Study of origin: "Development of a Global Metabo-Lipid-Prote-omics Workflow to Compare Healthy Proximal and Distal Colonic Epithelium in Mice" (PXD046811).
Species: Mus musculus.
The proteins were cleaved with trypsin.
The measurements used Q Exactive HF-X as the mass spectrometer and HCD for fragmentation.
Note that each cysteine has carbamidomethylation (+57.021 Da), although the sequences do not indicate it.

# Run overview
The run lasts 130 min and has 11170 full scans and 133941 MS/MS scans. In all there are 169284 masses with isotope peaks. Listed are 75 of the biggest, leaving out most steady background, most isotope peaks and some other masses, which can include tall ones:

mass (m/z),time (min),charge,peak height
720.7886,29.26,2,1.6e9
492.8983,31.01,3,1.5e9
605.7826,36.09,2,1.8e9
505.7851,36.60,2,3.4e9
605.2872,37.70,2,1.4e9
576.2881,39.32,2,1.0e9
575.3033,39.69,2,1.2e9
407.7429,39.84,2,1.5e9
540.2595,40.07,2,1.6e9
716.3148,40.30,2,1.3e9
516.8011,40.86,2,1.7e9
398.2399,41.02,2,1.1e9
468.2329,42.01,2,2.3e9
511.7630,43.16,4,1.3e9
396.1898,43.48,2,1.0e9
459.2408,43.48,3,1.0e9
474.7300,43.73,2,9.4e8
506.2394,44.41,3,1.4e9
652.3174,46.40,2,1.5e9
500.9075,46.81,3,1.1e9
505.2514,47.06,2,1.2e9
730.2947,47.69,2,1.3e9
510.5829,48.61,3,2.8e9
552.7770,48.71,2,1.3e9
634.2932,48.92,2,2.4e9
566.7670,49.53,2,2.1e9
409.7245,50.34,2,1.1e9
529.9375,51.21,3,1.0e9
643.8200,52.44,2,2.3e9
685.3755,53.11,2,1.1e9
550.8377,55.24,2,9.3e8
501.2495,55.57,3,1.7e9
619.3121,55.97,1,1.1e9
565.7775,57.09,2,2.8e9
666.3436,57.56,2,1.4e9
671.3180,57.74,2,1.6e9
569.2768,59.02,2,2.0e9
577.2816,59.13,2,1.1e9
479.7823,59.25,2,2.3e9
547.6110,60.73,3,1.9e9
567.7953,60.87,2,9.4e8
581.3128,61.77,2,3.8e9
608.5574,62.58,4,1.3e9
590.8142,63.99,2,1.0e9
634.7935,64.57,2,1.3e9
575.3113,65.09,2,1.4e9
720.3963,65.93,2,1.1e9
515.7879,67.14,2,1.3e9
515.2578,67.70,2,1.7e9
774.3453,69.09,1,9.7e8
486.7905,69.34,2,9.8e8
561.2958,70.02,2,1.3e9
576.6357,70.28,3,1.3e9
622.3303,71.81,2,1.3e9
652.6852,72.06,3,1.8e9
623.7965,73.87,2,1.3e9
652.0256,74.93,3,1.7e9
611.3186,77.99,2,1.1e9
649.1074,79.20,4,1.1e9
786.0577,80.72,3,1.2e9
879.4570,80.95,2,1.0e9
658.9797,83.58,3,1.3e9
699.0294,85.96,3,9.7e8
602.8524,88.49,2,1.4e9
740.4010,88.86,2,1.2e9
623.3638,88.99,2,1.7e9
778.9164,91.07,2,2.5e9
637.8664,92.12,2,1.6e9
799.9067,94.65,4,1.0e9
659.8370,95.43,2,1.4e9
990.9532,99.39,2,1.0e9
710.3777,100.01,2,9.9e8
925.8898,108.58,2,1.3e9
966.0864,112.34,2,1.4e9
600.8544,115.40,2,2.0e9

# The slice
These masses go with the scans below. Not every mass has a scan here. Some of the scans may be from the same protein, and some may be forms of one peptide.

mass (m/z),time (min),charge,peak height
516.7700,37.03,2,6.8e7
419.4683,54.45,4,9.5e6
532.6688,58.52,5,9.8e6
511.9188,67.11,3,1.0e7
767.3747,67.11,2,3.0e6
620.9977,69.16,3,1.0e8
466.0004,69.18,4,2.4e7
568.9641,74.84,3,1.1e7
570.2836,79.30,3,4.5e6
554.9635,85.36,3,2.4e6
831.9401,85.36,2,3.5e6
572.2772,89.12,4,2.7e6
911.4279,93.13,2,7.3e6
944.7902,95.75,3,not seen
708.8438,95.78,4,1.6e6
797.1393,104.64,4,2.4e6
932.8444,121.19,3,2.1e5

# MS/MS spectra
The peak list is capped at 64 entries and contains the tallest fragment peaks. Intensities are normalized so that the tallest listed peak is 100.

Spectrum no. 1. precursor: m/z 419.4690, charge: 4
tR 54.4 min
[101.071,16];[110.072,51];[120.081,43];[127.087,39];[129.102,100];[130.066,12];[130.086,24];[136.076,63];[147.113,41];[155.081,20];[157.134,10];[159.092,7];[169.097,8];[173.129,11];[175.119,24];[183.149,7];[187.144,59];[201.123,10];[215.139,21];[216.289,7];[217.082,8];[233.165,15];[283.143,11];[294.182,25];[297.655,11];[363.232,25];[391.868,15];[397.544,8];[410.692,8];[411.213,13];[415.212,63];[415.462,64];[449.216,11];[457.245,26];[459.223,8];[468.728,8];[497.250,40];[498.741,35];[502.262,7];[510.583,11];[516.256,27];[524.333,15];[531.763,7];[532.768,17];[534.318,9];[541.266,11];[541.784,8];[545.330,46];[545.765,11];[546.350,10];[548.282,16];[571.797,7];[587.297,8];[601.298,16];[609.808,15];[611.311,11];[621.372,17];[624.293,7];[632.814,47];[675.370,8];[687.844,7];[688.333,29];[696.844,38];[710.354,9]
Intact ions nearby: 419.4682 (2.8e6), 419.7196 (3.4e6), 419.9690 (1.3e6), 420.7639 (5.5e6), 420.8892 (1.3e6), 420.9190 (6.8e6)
Best match: KGPQGVRDWGHYFK
How sure: confident, 99%
From: Keratin, type I cytoskeletal 18 (Krt18, P05784) (or a close relative)
Matched peaks:
imm Q 101.071
imm H 110.072
imm F 120.081
int(GP-CO) 127.087
y1-H2O 129.102
y1-NH3 130.086
imm Y 136.076
y1 147.113
int(GP) 155.081
imm W 159.092
b2-NH3 169.097
y2 294.182
y4²⁺ 297.655
y6-NH3²⁺ 410.692
b8-NH3²⁺ 411.213
precursor-NH3⁴⁺ 415.212
precursor-NH3⁴⁺+i 415.462
y3 457.245
y12³⁺ 497.250
y13³⁺ 516.256
b10-NH3²⁺ 532.768
y8-H2O²⁺ 545.765
b11-NH3²⁺ 601.298
b11²⁺ 609.808
y10²⁺ 632.814
y11-H2O²⁺ 687.844
y11-NH3²⁺ 688.333
y11²⁺ 696.844

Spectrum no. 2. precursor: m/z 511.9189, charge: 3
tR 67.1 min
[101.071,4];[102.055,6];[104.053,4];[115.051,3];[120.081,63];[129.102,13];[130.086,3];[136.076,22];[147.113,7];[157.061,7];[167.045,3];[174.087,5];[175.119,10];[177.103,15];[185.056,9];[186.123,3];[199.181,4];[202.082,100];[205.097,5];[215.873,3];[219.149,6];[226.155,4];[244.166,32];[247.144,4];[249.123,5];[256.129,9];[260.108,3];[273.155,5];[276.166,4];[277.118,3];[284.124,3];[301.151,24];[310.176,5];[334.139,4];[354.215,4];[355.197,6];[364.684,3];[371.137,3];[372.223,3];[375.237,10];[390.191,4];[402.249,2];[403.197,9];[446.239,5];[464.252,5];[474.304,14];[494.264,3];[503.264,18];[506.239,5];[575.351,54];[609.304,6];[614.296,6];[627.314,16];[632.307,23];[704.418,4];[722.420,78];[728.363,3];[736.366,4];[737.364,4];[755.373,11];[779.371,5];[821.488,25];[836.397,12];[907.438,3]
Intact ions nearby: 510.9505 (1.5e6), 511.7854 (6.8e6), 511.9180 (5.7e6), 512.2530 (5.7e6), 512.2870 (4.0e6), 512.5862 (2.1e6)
Best match: KTFSYAGFEMQPK
How sure: confident, 99%
From: T-complex protein 1 subunit eta (Cct7, P80313)
Matched peaks:
imm Q 101.071
imm E 102.055
imm M 104.053
imm F 120.081
y1-H2O 129.102
y1-NH3 130.086
imm Y 136.076
y1 147.113
y2-H2O 226.155
y2 244.166
int(GFE) 334.139
y3-H2O 354.215
y3-NH3 355.197
y3 372.223
y6²⁺ 390.191
b4-H2O 446.239
b4 464.252
y4 503.264
precursor-NH3³⁺ 506.239
b5-H2O 609.304
y5-H2O 614.296
b5 627.314
y5 632.307
b7-H2O 737.364
b7 755.373
y6 779.371
y7 836.397
y8 907.438
Probably co-isolated: SNVFTVVTR, 2+, precursor 511.79. Ions: y1 175.119, b2 202.082, y2 276.166, b3 301.151, y3 375.237, y4 474.304, y5 575.351, y6 722.420, y7 821.488

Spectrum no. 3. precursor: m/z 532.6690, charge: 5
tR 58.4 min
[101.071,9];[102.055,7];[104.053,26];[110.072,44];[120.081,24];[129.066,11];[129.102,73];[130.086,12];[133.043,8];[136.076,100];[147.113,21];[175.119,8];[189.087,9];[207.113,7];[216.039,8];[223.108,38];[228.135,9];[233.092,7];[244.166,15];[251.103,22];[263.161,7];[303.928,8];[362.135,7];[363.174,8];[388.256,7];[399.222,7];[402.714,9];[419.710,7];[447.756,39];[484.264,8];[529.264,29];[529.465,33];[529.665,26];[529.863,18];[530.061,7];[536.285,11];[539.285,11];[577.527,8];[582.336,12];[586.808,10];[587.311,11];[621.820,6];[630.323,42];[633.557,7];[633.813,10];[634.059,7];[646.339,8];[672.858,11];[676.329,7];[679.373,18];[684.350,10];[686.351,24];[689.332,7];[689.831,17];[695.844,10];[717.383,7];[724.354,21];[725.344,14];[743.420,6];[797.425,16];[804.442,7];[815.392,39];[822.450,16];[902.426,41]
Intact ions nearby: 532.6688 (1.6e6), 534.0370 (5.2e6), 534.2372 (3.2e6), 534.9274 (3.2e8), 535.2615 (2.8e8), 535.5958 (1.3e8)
Best match: KGEICHLLCKPEYAYGSAGHLQK
How sure: fairly confident, 90%
From: Peptidyl-prolyl cis-trans isomerase FKBP5 (Fkbp5, Q64378)
Matched peaks:
imm Q 101.071
imm E 102.055
imm H 110.072
y1-H2O 129.102
y1-NH3 130.086
imm C(cam) 133.043
imm Y 136.076
y1 147.113
y4²⁺ 263.161
b6²⁺ 363.174
y3 388.256
precursor-NH3⁵⁺ 529.264
precursor-NH3⁵⁺+i 529.465
precursor-NH3⁵⁺+2i 529.665
precursor-NH3⁵⁺+3i 529.863
y5 582.336
b6 725.344
y8 797.425
Probably co-isolated: YSEFFTGSK, 2+, precursor 533.25. Ions: b2 251.103, y5 539.285, y6 686.351, y7 815.392, y8 902.426

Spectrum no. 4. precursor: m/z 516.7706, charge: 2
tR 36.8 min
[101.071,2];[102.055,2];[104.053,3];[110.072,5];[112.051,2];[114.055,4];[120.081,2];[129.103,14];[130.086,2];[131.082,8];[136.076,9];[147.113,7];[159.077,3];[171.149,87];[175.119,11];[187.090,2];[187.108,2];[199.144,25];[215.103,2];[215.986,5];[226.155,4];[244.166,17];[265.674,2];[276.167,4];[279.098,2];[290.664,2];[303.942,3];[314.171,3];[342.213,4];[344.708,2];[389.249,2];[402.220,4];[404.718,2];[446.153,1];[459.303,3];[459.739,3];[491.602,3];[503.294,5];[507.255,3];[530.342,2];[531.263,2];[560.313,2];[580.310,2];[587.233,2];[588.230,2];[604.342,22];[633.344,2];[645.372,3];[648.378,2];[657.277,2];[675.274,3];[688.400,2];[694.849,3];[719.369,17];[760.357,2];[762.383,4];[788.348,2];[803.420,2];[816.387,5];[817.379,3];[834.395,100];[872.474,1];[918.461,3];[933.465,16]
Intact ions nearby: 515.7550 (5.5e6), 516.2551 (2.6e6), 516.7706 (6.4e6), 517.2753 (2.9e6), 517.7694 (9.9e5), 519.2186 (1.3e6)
Best match: VVDDTNITR
How sure: confident, 99%
From: Keratin, type I cytoskeletal 18 (Krt18, P05784) (or a close relative)
Matched peaks:
a2 171.149
y1 175.119
int(VD-CO) 187.108
b2 199.144
int(VD) 215.103
y2 276.167
b3 314.171
y3 389.249
int(DDTN) 446.153
y4 503.294
y5 604.342
y6 719.369
y7-H2O 816.387
y7 834.395
y8 933.465

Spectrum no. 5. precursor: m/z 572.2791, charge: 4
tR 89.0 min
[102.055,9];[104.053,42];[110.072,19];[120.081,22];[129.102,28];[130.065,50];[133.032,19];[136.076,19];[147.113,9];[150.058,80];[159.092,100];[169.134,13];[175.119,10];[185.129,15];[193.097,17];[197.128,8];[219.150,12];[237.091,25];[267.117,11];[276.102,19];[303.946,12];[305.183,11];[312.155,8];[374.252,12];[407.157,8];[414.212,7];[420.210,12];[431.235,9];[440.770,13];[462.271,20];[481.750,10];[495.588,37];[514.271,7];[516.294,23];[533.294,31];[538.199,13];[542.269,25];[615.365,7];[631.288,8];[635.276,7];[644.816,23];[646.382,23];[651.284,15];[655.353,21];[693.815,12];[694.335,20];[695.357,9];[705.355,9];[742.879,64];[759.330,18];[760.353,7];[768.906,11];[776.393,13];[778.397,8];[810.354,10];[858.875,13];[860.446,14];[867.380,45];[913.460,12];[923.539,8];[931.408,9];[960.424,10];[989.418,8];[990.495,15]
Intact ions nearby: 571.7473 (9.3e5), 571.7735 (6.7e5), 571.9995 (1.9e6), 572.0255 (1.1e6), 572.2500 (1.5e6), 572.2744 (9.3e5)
Best match: RGEAQLLMNDFESAKGDFEK via the M+1 peak
How sure: leaning, 70%
From: Peptidyl-prolyl cis-trans isomerase FKBP5 (Fkbp5, Q64378), if the peptide is right
Matched peaks:
imm E 102.055
imm M 104.053
imm F 120.081
y1-H2O 129.102
y1 147.113
b4 414.212
a5 514.271
b5 542.269
b6 655.353
y12²⁺ 693.815
y6-H2O 705.355
y13²⁺ 759.330
y7-H2O 776.393

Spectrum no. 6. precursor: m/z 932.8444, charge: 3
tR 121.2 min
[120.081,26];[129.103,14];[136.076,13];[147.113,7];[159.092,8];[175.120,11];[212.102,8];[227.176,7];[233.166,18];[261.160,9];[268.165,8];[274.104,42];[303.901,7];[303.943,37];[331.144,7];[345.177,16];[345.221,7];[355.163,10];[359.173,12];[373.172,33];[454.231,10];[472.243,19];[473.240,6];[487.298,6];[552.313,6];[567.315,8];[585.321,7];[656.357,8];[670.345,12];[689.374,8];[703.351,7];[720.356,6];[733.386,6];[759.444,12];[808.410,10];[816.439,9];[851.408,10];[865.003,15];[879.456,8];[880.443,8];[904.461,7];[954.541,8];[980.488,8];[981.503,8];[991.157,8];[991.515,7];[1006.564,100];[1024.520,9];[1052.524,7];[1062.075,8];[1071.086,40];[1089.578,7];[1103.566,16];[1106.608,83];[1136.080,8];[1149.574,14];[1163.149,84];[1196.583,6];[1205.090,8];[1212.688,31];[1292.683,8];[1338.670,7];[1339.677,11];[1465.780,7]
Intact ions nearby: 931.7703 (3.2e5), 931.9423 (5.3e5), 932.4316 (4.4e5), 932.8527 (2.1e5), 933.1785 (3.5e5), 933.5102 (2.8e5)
Best match: TGDVVLAEPADFESLLLSRPVLEGLR
How sure: fairly confident, 90%
From: Probable ATP-dependent RNA helicase DDX20 (Ddx20, Q9JJY4)
Matched peaks:
imm F 120.081
y1 175.120
int(LL) 227.176
b3 274.104
a4 345.177
y3 345.221
b4-H2O 355.163
b4 373.172
b5-H2O 454.231
b5 472.243
b6-H2O 567.315
b6 585.321
b7 656.357
y15²⁺ 865.003
y18²⁺ 1006.564
y19-H2O²⁺ 1062.075
y19²⁺ 1071.086
y20²⁺ 1106.608
y21²⁺ 1163.149
y22²⁺ 1212.688

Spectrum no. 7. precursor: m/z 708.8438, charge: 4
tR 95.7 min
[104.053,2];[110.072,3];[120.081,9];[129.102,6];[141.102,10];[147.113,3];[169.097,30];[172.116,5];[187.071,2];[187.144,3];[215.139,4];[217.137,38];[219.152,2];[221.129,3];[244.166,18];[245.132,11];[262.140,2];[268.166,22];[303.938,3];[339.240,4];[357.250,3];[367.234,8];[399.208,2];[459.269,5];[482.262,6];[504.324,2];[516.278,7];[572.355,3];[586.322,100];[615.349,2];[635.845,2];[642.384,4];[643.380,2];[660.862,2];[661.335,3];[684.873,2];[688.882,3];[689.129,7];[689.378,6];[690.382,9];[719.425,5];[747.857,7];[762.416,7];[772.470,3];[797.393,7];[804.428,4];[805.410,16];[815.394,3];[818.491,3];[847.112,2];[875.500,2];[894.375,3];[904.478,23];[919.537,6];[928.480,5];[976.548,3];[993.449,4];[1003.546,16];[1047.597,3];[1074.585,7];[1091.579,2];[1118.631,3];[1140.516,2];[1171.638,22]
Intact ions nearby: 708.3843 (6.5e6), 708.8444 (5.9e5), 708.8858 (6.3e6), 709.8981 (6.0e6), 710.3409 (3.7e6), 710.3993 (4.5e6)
Best match: TFDCRDVVFVVGEGEDHDIPIGIDK
How sure: fairly confident, 90%
From: Peptidyl-prolyl cis-trans isomerase FKBP5 (Fkbp5, Q64378)
Matched peaks:
imm H 110.072
imm F 120.081
y1-H2O 129.102
y1 147.113
a2 221.129
y2 262.140
y6 642.384
y14²⁺ 747.857
y15²⁺ 797.393
b7 894.375
b8 993.449
b9 1140.516
Probably co-isolated: MIPAVVDGEFLPK, 2+, precursor 708.38. Ions: y2 244.166, b2 245.132, y3 357.250, y6 690.382, y7 805.410, y8 904.478, y9 1003.546, y10 1074.585, y11 1171.638

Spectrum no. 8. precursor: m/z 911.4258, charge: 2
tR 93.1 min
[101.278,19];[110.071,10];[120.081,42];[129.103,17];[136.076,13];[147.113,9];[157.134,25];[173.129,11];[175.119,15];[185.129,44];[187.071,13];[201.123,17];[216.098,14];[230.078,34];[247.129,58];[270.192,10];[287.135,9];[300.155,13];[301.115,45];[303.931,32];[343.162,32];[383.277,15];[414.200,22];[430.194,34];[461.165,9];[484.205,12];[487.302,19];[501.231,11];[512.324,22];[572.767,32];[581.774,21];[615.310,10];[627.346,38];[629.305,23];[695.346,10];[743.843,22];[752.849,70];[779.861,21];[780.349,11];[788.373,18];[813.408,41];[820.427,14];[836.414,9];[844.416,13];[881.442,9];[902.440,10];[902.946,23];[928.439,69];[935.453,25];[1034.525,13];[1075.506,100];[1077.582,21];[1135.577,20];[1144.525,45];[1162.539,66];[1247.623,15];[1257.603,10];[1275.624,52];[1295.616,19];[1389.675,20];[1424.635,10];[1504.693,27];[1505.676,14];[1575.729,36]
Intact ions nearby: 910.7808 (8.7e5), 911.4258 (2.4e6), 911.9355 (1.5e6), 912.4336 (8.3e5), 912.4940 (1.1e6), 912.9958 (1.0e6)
Best match: RLLEDGEDFSLNDALD
How sure: confident, 99%
From: Keratin, type I cytoskeletal 18 (Krt18, P05784) (or a close relative)
Matched peaks:
imm F 120.081
int(AL-CO) 157.134
int(SL-CO) 173.129
int(AL) 185.129
int(GE) 187.071
int(SL) 201.123
int(ND) 230.078
y2 247.129
b2 270.192
y3-H2O 300.155
int(NDA) 301.115
int(LND) 343.162
b3 383.277
int(LNDA) 414.200
int(SLND) 430.194
b4 512.324
b10-H2O²⁺ 572.767
b10²⁺ 581.774
b5 627.346
b11-H2O²⁺ 629.305
b13-H2O²⁺ 743.843
b13²⁺ 752.849
b14-NH3²⁺ 779.861
b14²⁺ 788.373
b7 813.408
b8 928.439
b9 1075.506
b10-H2O 1144.525
b10 1162.539
a11 1247.623
b11-H2O 1257.603
b11 1275.624
b12 1389.675
b13 1504.693
b14 1575.729

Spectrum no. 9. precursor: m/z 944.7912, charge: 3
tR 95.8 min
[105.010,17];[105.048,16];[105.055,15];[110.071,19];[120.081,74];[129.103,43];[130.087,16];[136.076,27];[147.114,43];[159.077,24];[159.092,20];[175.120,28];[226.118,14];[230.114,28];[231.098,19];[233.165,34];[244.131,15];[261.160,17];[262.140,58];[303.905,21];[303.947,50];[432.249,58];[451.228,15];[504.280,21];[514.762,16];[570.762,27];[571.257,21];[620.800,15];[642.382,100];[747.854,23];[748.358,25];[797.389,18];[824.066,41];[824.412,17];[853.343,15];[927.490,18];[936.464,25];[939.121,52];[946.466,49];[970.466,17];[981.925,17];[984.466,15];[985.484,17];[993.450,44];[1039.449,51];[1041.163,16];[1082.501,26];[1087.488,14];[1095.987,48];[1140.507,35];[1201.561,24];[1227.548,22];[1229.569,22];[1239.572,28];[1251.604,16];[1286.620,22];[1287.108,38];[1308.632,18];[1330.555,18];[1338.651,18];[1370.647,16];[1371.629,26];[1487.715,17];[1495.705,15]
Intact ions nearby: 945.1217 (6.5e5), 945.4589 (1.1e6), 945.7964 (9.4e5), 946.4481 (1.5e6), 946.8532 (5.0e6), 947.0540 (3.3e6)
The same neutral mass as scan 7, in a different charge state and at about the same time. Shared peaks include that scan's b8, b9, y1, y2, y6, y14²⁺ and y15²⁺.
Best match: TFDCRDVVFVVGEGEDHDIPIGIDK
How sure: confident, 99%
From: Peptidyl-prolyl cis-trans isomerase FKBP5 (Fkbp5, Q64378)
Matched peaks:
imm H 110.071
imm F 120.081
y1-H2O 129.103
y1-NH3 130.087
y1 147.114
y2-H2O 244.131
y2 262.140
y4 432.249
y9²⁺ 504.280
b9²⁺ 570.762
y6 642.382
y14²⁺ 747.854
y14²⁺+i 748.358
y15²⁺ 797.389
precursor-NH3³⁺ 939.121
b17²⁺ 981.925
b8 993.450
b18²⁺ 1039.449
b19-NH3²⁺ 1087.488
b19²⁺ 1095.987
b9 1140.507
b22²⁺ 1229.569
b10 1239.572
y11 1251.604
y12 1308.632
b11 1338.651

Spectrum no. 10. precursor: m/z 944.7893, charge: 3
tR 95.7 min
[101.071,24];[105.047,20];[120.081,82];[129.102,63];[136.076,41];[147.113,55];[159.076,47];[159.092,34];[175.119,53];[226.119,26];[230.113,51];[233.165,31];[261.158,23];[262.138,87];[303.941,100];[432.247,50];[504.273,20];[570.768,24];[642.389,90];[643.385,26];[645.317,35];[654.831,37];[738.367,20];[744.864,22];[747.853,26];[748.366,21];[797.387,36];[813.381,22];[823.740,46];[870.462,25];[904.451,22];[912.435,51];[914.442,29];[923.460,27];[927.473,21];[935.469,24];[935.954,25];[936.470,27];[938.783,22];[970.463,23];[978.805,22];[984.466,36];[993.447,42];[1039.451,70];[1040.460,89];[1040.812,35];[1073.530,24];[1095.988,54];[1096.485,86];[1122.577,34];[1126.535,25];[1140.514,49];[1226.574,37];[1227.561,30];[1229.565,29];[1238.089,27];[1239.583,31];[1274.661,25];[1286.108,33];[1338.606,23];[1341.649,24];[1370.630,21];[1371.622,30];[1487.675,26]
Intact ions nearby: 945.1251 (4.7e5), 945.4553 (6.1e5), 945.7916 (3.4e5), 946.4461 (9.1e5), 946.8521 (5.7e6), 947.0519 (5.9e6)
Same neutral mass as scan 7, in a different charge state and at about the same time. Recurring here: scan 7's b8, b9, y1, y2, y6, y14²⁺ and y15²⁺.
Best match: TFDCRDVVFVVGEGEDHDIPIGIDK
How sure: confident, 99%
From: Peptidyl-prolyl cis-trans isomerase FKBP5 (Fkbp5, Q64378)
Matched peaks:
imm F 120.081
y1-H2O 129.102
y1 147.113
y2 262.138
y4 432.247
y9²⁺ 504.273
b9²⁺ 570.768
y6 642.389
y12²⁺ 654.831
y14²⁺ 747.853
y15²⁺ 797.387
y22³⁺ 823.740
precursor-H2O³⁺ 938.783
b8 993.447
b18²⁺ 1039.451
b19²⁺ 1095.988
b19²⁺+i 1096.485
y10 1122.577
b9 1140.514
y22-NH3²⁺ 1226.574
b22²⁺ 1229.565
b10 1239.583
b23²⁺ 1286.108

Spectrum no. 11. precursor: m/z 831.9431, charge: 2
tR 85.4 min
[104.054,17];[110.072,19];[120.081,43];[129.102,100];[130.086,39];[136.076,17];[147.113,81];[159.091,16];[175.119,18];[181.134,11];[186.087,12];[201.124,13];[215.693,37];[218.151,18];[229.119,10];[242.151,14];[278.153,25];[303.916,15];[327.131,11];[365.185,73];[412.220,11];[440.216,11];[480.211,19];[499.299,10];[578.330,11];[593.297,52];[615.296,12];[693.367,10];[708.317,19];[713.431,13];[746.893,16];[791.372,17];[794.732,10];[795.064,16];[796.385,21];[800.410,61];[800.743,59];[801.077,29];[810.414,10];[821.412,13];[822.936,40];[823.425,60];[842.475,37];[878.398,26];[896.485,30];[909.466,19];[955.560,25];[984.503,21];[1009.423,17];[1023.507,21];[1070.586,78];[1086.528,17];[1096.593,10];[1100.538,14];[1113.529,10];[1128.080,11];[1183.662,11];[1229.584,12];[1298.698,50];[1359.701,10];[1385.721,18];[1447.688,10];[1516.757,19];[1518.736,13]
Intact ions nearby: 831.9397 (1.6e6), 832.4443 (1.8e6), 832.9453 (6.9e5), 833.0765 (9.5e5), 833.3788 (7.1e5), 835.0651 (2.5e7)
Best match: RTLQTLEIDLDSMK
How sure: confident, 99%
From: Keratin, type I cytoskeletal 18 (Krt18, P05784) (or a close relative)
Matched peaks:
imm M 104.054
y1-H2O 129.102
y1-NH3 130.086
y1 147.113
int(ID-CO) 201.124
int(ID) 229.119
int(LQ) 242.151
y2 278.153
y3 365.185
y4 480.211
b4 499.299
y5 593.297
b12²⁺ 693.367
y6 708.317
b6 713.431
y7 821.412
precursor-H2O²⁺ 822.936
precursor-NH3²⁺ 823.425
b7 842.475
b8 955.560
b9 1070.586
b10 1183.662
b11 1298.698
b12 1385.721
b13 1516.757

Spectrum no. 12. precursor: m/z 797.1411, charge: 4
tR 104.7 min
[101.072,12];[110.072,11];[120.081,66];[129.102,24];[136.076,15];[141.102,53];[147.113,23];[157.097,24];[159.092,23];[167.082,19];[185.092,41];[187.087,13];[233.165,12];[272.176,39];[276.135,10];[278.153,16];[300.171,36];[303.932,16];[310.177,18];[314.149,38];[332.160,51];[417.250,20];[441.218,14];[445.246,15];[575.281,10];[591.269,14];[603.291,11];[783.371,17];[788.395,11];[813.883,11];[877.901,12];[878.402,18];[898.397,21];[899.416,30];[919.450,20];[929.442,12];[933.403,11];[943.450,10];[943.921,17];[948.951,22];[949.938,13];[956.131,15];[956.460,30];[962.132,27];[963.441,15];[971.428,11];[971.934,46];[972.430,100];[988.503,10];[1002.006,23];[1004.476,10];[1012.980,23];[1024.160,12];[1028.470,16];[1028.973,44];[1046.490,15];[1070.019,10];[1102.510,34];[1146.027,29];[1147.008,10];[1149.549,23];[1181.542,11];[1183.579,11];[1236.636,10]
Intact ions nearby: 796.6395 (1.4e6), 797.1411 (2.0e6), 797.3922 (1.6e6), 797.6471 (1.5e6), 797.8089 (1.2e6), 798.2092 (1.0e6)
Best match: IWETCKDLLQVSRPEFPWDNIDMYK via the M+2 peak
How sure: confident, 99%
From: Proenkephalin-A (Penk, P22005)
Matched peaks:
imm Q 101.072
imm F 120.081
y1-H2O 129.102
imm Y 136.076
y1 147.113
imm W 159.092
a2 272.176
b2 300.171
y2 310.177
y3 441.218
y9²⁺ 591.269
y6 783.371
y7 898.397
y14²⁺ 899.416
y15²⁺ 948.951
y23³⁺ 962.132
b16²⁺ 1002.006
y16-NH3²⁺ 1004.476
y16²⁺ 1012.980
y24³⁺ 1024.160
b8 1046.490
y19²⁺ 1183.579

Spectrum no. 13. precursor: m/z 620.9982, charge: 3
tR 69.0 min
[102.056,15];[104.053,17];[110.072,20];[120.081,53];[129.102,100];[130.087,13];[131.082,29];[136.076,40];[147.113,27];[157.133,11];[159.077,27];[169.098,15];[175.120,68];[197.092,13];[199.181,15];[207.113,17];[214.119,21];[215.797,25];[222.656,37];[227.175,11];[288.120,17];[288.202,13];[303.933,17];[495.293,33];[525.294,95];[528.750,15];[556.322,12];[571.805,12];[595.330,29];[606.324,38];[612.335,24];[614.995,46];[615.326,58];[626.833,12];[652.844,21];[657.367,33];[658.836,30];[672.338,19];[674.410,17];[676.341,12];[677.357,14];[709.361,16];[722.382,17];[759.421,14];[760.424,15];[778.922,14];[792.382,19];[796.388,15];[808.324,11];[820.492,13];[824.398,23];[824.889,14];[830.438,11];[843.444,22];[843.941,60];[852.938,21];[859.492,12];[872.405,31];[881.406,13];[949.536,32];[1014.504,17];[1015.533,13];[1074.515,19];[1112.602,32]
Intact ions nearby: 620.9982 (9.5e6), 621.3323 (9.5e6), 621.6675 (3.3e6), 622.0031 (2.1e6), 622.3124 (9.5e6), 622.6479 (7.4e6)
Best match: SAEIRDAETTLTELRR
How sure: confident, 99%
From: Keratin, type I cytoskeletal 18 (Krt18, P05784) (or a close relative)
Matched peaks:
imm E 102.056
a2 131.082
b2 159.077
y1 175.120
y3²⁺ 222.656
b3 288.120
y8²⁺ 495.293
y13³⁺ 525.294
b10-H2O²⁺ 528.750
y4-NH3 556.322
y10²⁺ 595.330
precursor-H2O³⁺ 614.995
precursor-NH3³⁺ 615.326
y11²⁺ 652.844
y5-NH3 657.367
b6 672.338
y12-NH3²⁺ 722.382
y13-NH3²⁺ 778.922
y14-NH3²⁺ 843.444
b15²⁺ 843.941
b8 872.405
b10 1074.515

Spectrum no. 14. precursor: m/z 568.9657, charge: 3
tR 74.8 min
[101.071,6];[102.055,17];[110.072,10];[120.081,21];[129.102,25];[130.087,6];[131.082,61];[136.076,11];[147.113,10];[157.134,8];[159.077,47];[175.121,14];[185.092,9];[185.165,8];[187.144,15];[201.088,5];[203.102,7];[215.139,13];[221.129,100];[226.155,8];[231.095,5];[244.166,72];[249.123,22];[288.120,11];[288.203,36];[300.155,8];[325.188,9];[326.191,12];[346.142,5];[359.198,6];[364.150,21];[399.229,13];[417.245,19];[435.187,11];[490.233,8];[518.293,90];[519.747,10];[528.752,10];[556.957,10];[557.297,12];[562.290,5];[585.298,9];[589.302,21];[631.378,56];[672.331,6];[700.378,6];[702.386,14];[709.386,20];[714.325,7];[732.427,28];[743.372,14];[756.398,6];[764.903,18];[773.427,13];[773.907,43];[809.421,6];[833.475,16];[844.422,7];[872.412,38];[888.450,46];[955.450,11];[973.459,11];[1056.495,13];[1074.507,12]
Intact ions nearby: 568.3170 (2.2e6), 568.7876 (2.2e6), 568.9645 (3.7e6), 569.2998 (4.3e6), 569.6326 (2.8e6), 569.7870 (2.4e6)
Compared with scan 13, the neutral mass is about 156.10 Da lighter. The peaks in common include that scan's b2, b3, b6, b8, b10 and y1.
Best match: SAEIRDAETTLTELR
How sure: confident, 99%
From: Keratin, type I cytoskeletal 18 (Krt18, P05784) (or a close relative)
Matched peaks:
imm E 102.055
a2 131.082
b2 159.077
y1 175.121
int(TT-H2O) 185.092
int(TL-CO) 187.144
int(AE) 201.088
int(TT) 203.102
int(TL) 215.139
b3 288.120
y2 288.203
y3 417.245
y4 518.293
b10-H2O²⁺ 528.752
b11-H2O²⁺ 585.298
y5 631.378
b6 672.331
y12-H2O²⁺ 700.378
y12²⁺ 709.386
y6 732.427
b7 743.372
y13-H2O²⁺ 764.903
y13²⁺ 773.907
y14²⁺ 809.421
y7 833.475
a8 844.422
b8 872.412
b9-H2O 955.450
b9 973.459
b10-H2O 1056.495
b10 1074.507
Probably co-isolated: TFDAIVMDPK, 2+, precursor 568.79. Ions: y1 147.113, y2 244.166, b2 249.123, b3 364.150, b4 435.187, y4 490.233, y5 589.302, y6 702.386, y7 773.427, y8 888.450

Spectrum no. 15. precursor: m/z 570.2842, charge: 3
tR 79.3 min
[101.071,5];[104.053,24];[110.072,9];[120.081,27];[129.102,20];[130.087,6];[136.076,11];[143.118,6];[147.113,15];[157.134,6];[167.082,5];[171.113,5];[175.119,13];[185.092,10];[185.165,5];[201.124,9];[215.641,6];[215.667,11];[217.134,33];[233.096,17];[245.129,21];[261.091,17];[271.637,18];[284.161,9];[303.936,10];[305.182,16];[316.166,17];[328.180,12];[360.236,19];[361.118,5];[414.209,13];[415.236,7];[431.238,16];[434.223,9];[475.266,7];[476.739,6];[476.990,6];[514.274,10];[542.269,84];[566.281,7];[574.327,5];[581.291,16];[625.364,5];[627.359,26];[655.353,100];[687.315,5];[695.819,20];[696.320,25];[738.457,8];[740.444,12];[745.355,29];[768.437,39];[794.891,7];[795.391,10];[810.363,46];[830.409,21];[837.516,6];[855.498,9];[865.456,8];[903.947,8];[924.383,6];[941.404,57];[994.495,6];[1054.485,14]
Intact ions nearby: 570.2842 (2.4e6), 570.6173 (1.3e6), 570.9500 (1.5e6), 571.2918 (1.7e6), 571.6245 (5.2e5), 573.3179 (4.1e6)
Best match: RGEAQLLMNDFESAK
How sure: confident, 99%
From: Peptidyl-prolyl cis-trans isomerase FKBP5 (Fkbp5, Q64378)
Matched peaks:
imm Q 101.071
imm M 104.053
imm F 120.081
y1-H2O 129.102
y1-NH3 130.087
y1 147.113
y2-NH3 201.124
b5²⁺ 271.637
y3 305.182
b6²⁺ 328.180
int(MND) 361.118
b4 414.209
y4 434.223
a5 514.274
b5 542.269
y5 581.291
a6 627.359
b6 655.353
y6 696.320
a7 740.444
b7 768.437
y7 810.363
y8-NH3 924.383
y8 941.404
y9 1054.485

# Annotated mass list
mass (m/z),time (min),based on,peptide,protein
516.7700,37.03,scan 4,VVDDTNITR,Krt18 (or a close relative)
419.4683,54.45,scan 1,KGPQGVRDWGHYFK,Krt18 (or a close relative)
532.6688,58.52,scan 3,KGEICHLLCKPEYAYGSAGHLQK,Fkbp5
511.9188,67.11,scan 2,KTFSYAGFEMQPK,Cct7
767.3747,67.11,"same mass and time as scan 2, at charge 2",KTFSYAGFEMQPK,Cct7
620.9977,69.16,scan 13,SAEIRDAETTLTELRR,Krt18 (or a close relative)
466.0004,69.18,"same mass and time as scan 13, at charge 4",SAEIRDAETTLTELRR,Krt18 (or a close relative)
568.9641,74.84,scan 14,SAEIRDAETTLTELR,Krt18 (or a close relative)
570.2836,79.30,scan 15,RGEAQLLMNDFESAK,Fkbp5
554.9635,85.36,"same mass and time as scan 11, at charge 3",RTLQTLEIDLDSMK,Krt18 (or a close relative)
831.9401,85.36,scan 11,RTLQTLEIDLDSMK,Krt18 (or a close relative)
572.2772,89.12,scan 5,RGEAQLLMNDFESAKGDFEK via the M+1 peak (uncertain),"Fkbp5, if the peptide is right"
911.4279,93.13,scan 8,RLLEDGEDFSLNDALD,Krt18 (or a close relative)
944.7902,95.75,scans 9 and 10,TFDCRDVVFVVGEGEDHDIPIGIDK,Fkbp5
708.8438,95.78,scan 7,TFDCRDVVFVVGEGEDHDIPIGIDK,Fkbp5
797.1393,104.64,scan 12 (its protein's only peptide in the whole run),IWETCKDLLQVSRPEFPWDNIDMYK via the M+2 peak,Penk (rests on one peptide)
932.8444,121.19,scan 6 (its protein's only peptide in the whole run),TGDVVLAEPADFESLLLSRPVLEGLR,Ddx20 (rests on one peptide)

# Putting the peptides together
- Scans 1, 4, 8, 11, 13 and 14: 6 peptides of Keratin, type I cytoskeletal 18 (Krt18, P05784). These scans cover residues 111-124, 181-189, 279-307 and 375-390 of its 423 residues.
- Scans 3, 7, 9, 10 and 15: 3 peptides of Peptidyl-prolyl cis-trans isomerase FKBP5 (Fkbp5, Q64378). These scans cover residues 99-121, 180-204 and 357-371 of its 456 residues. Scan 5 may belong here too.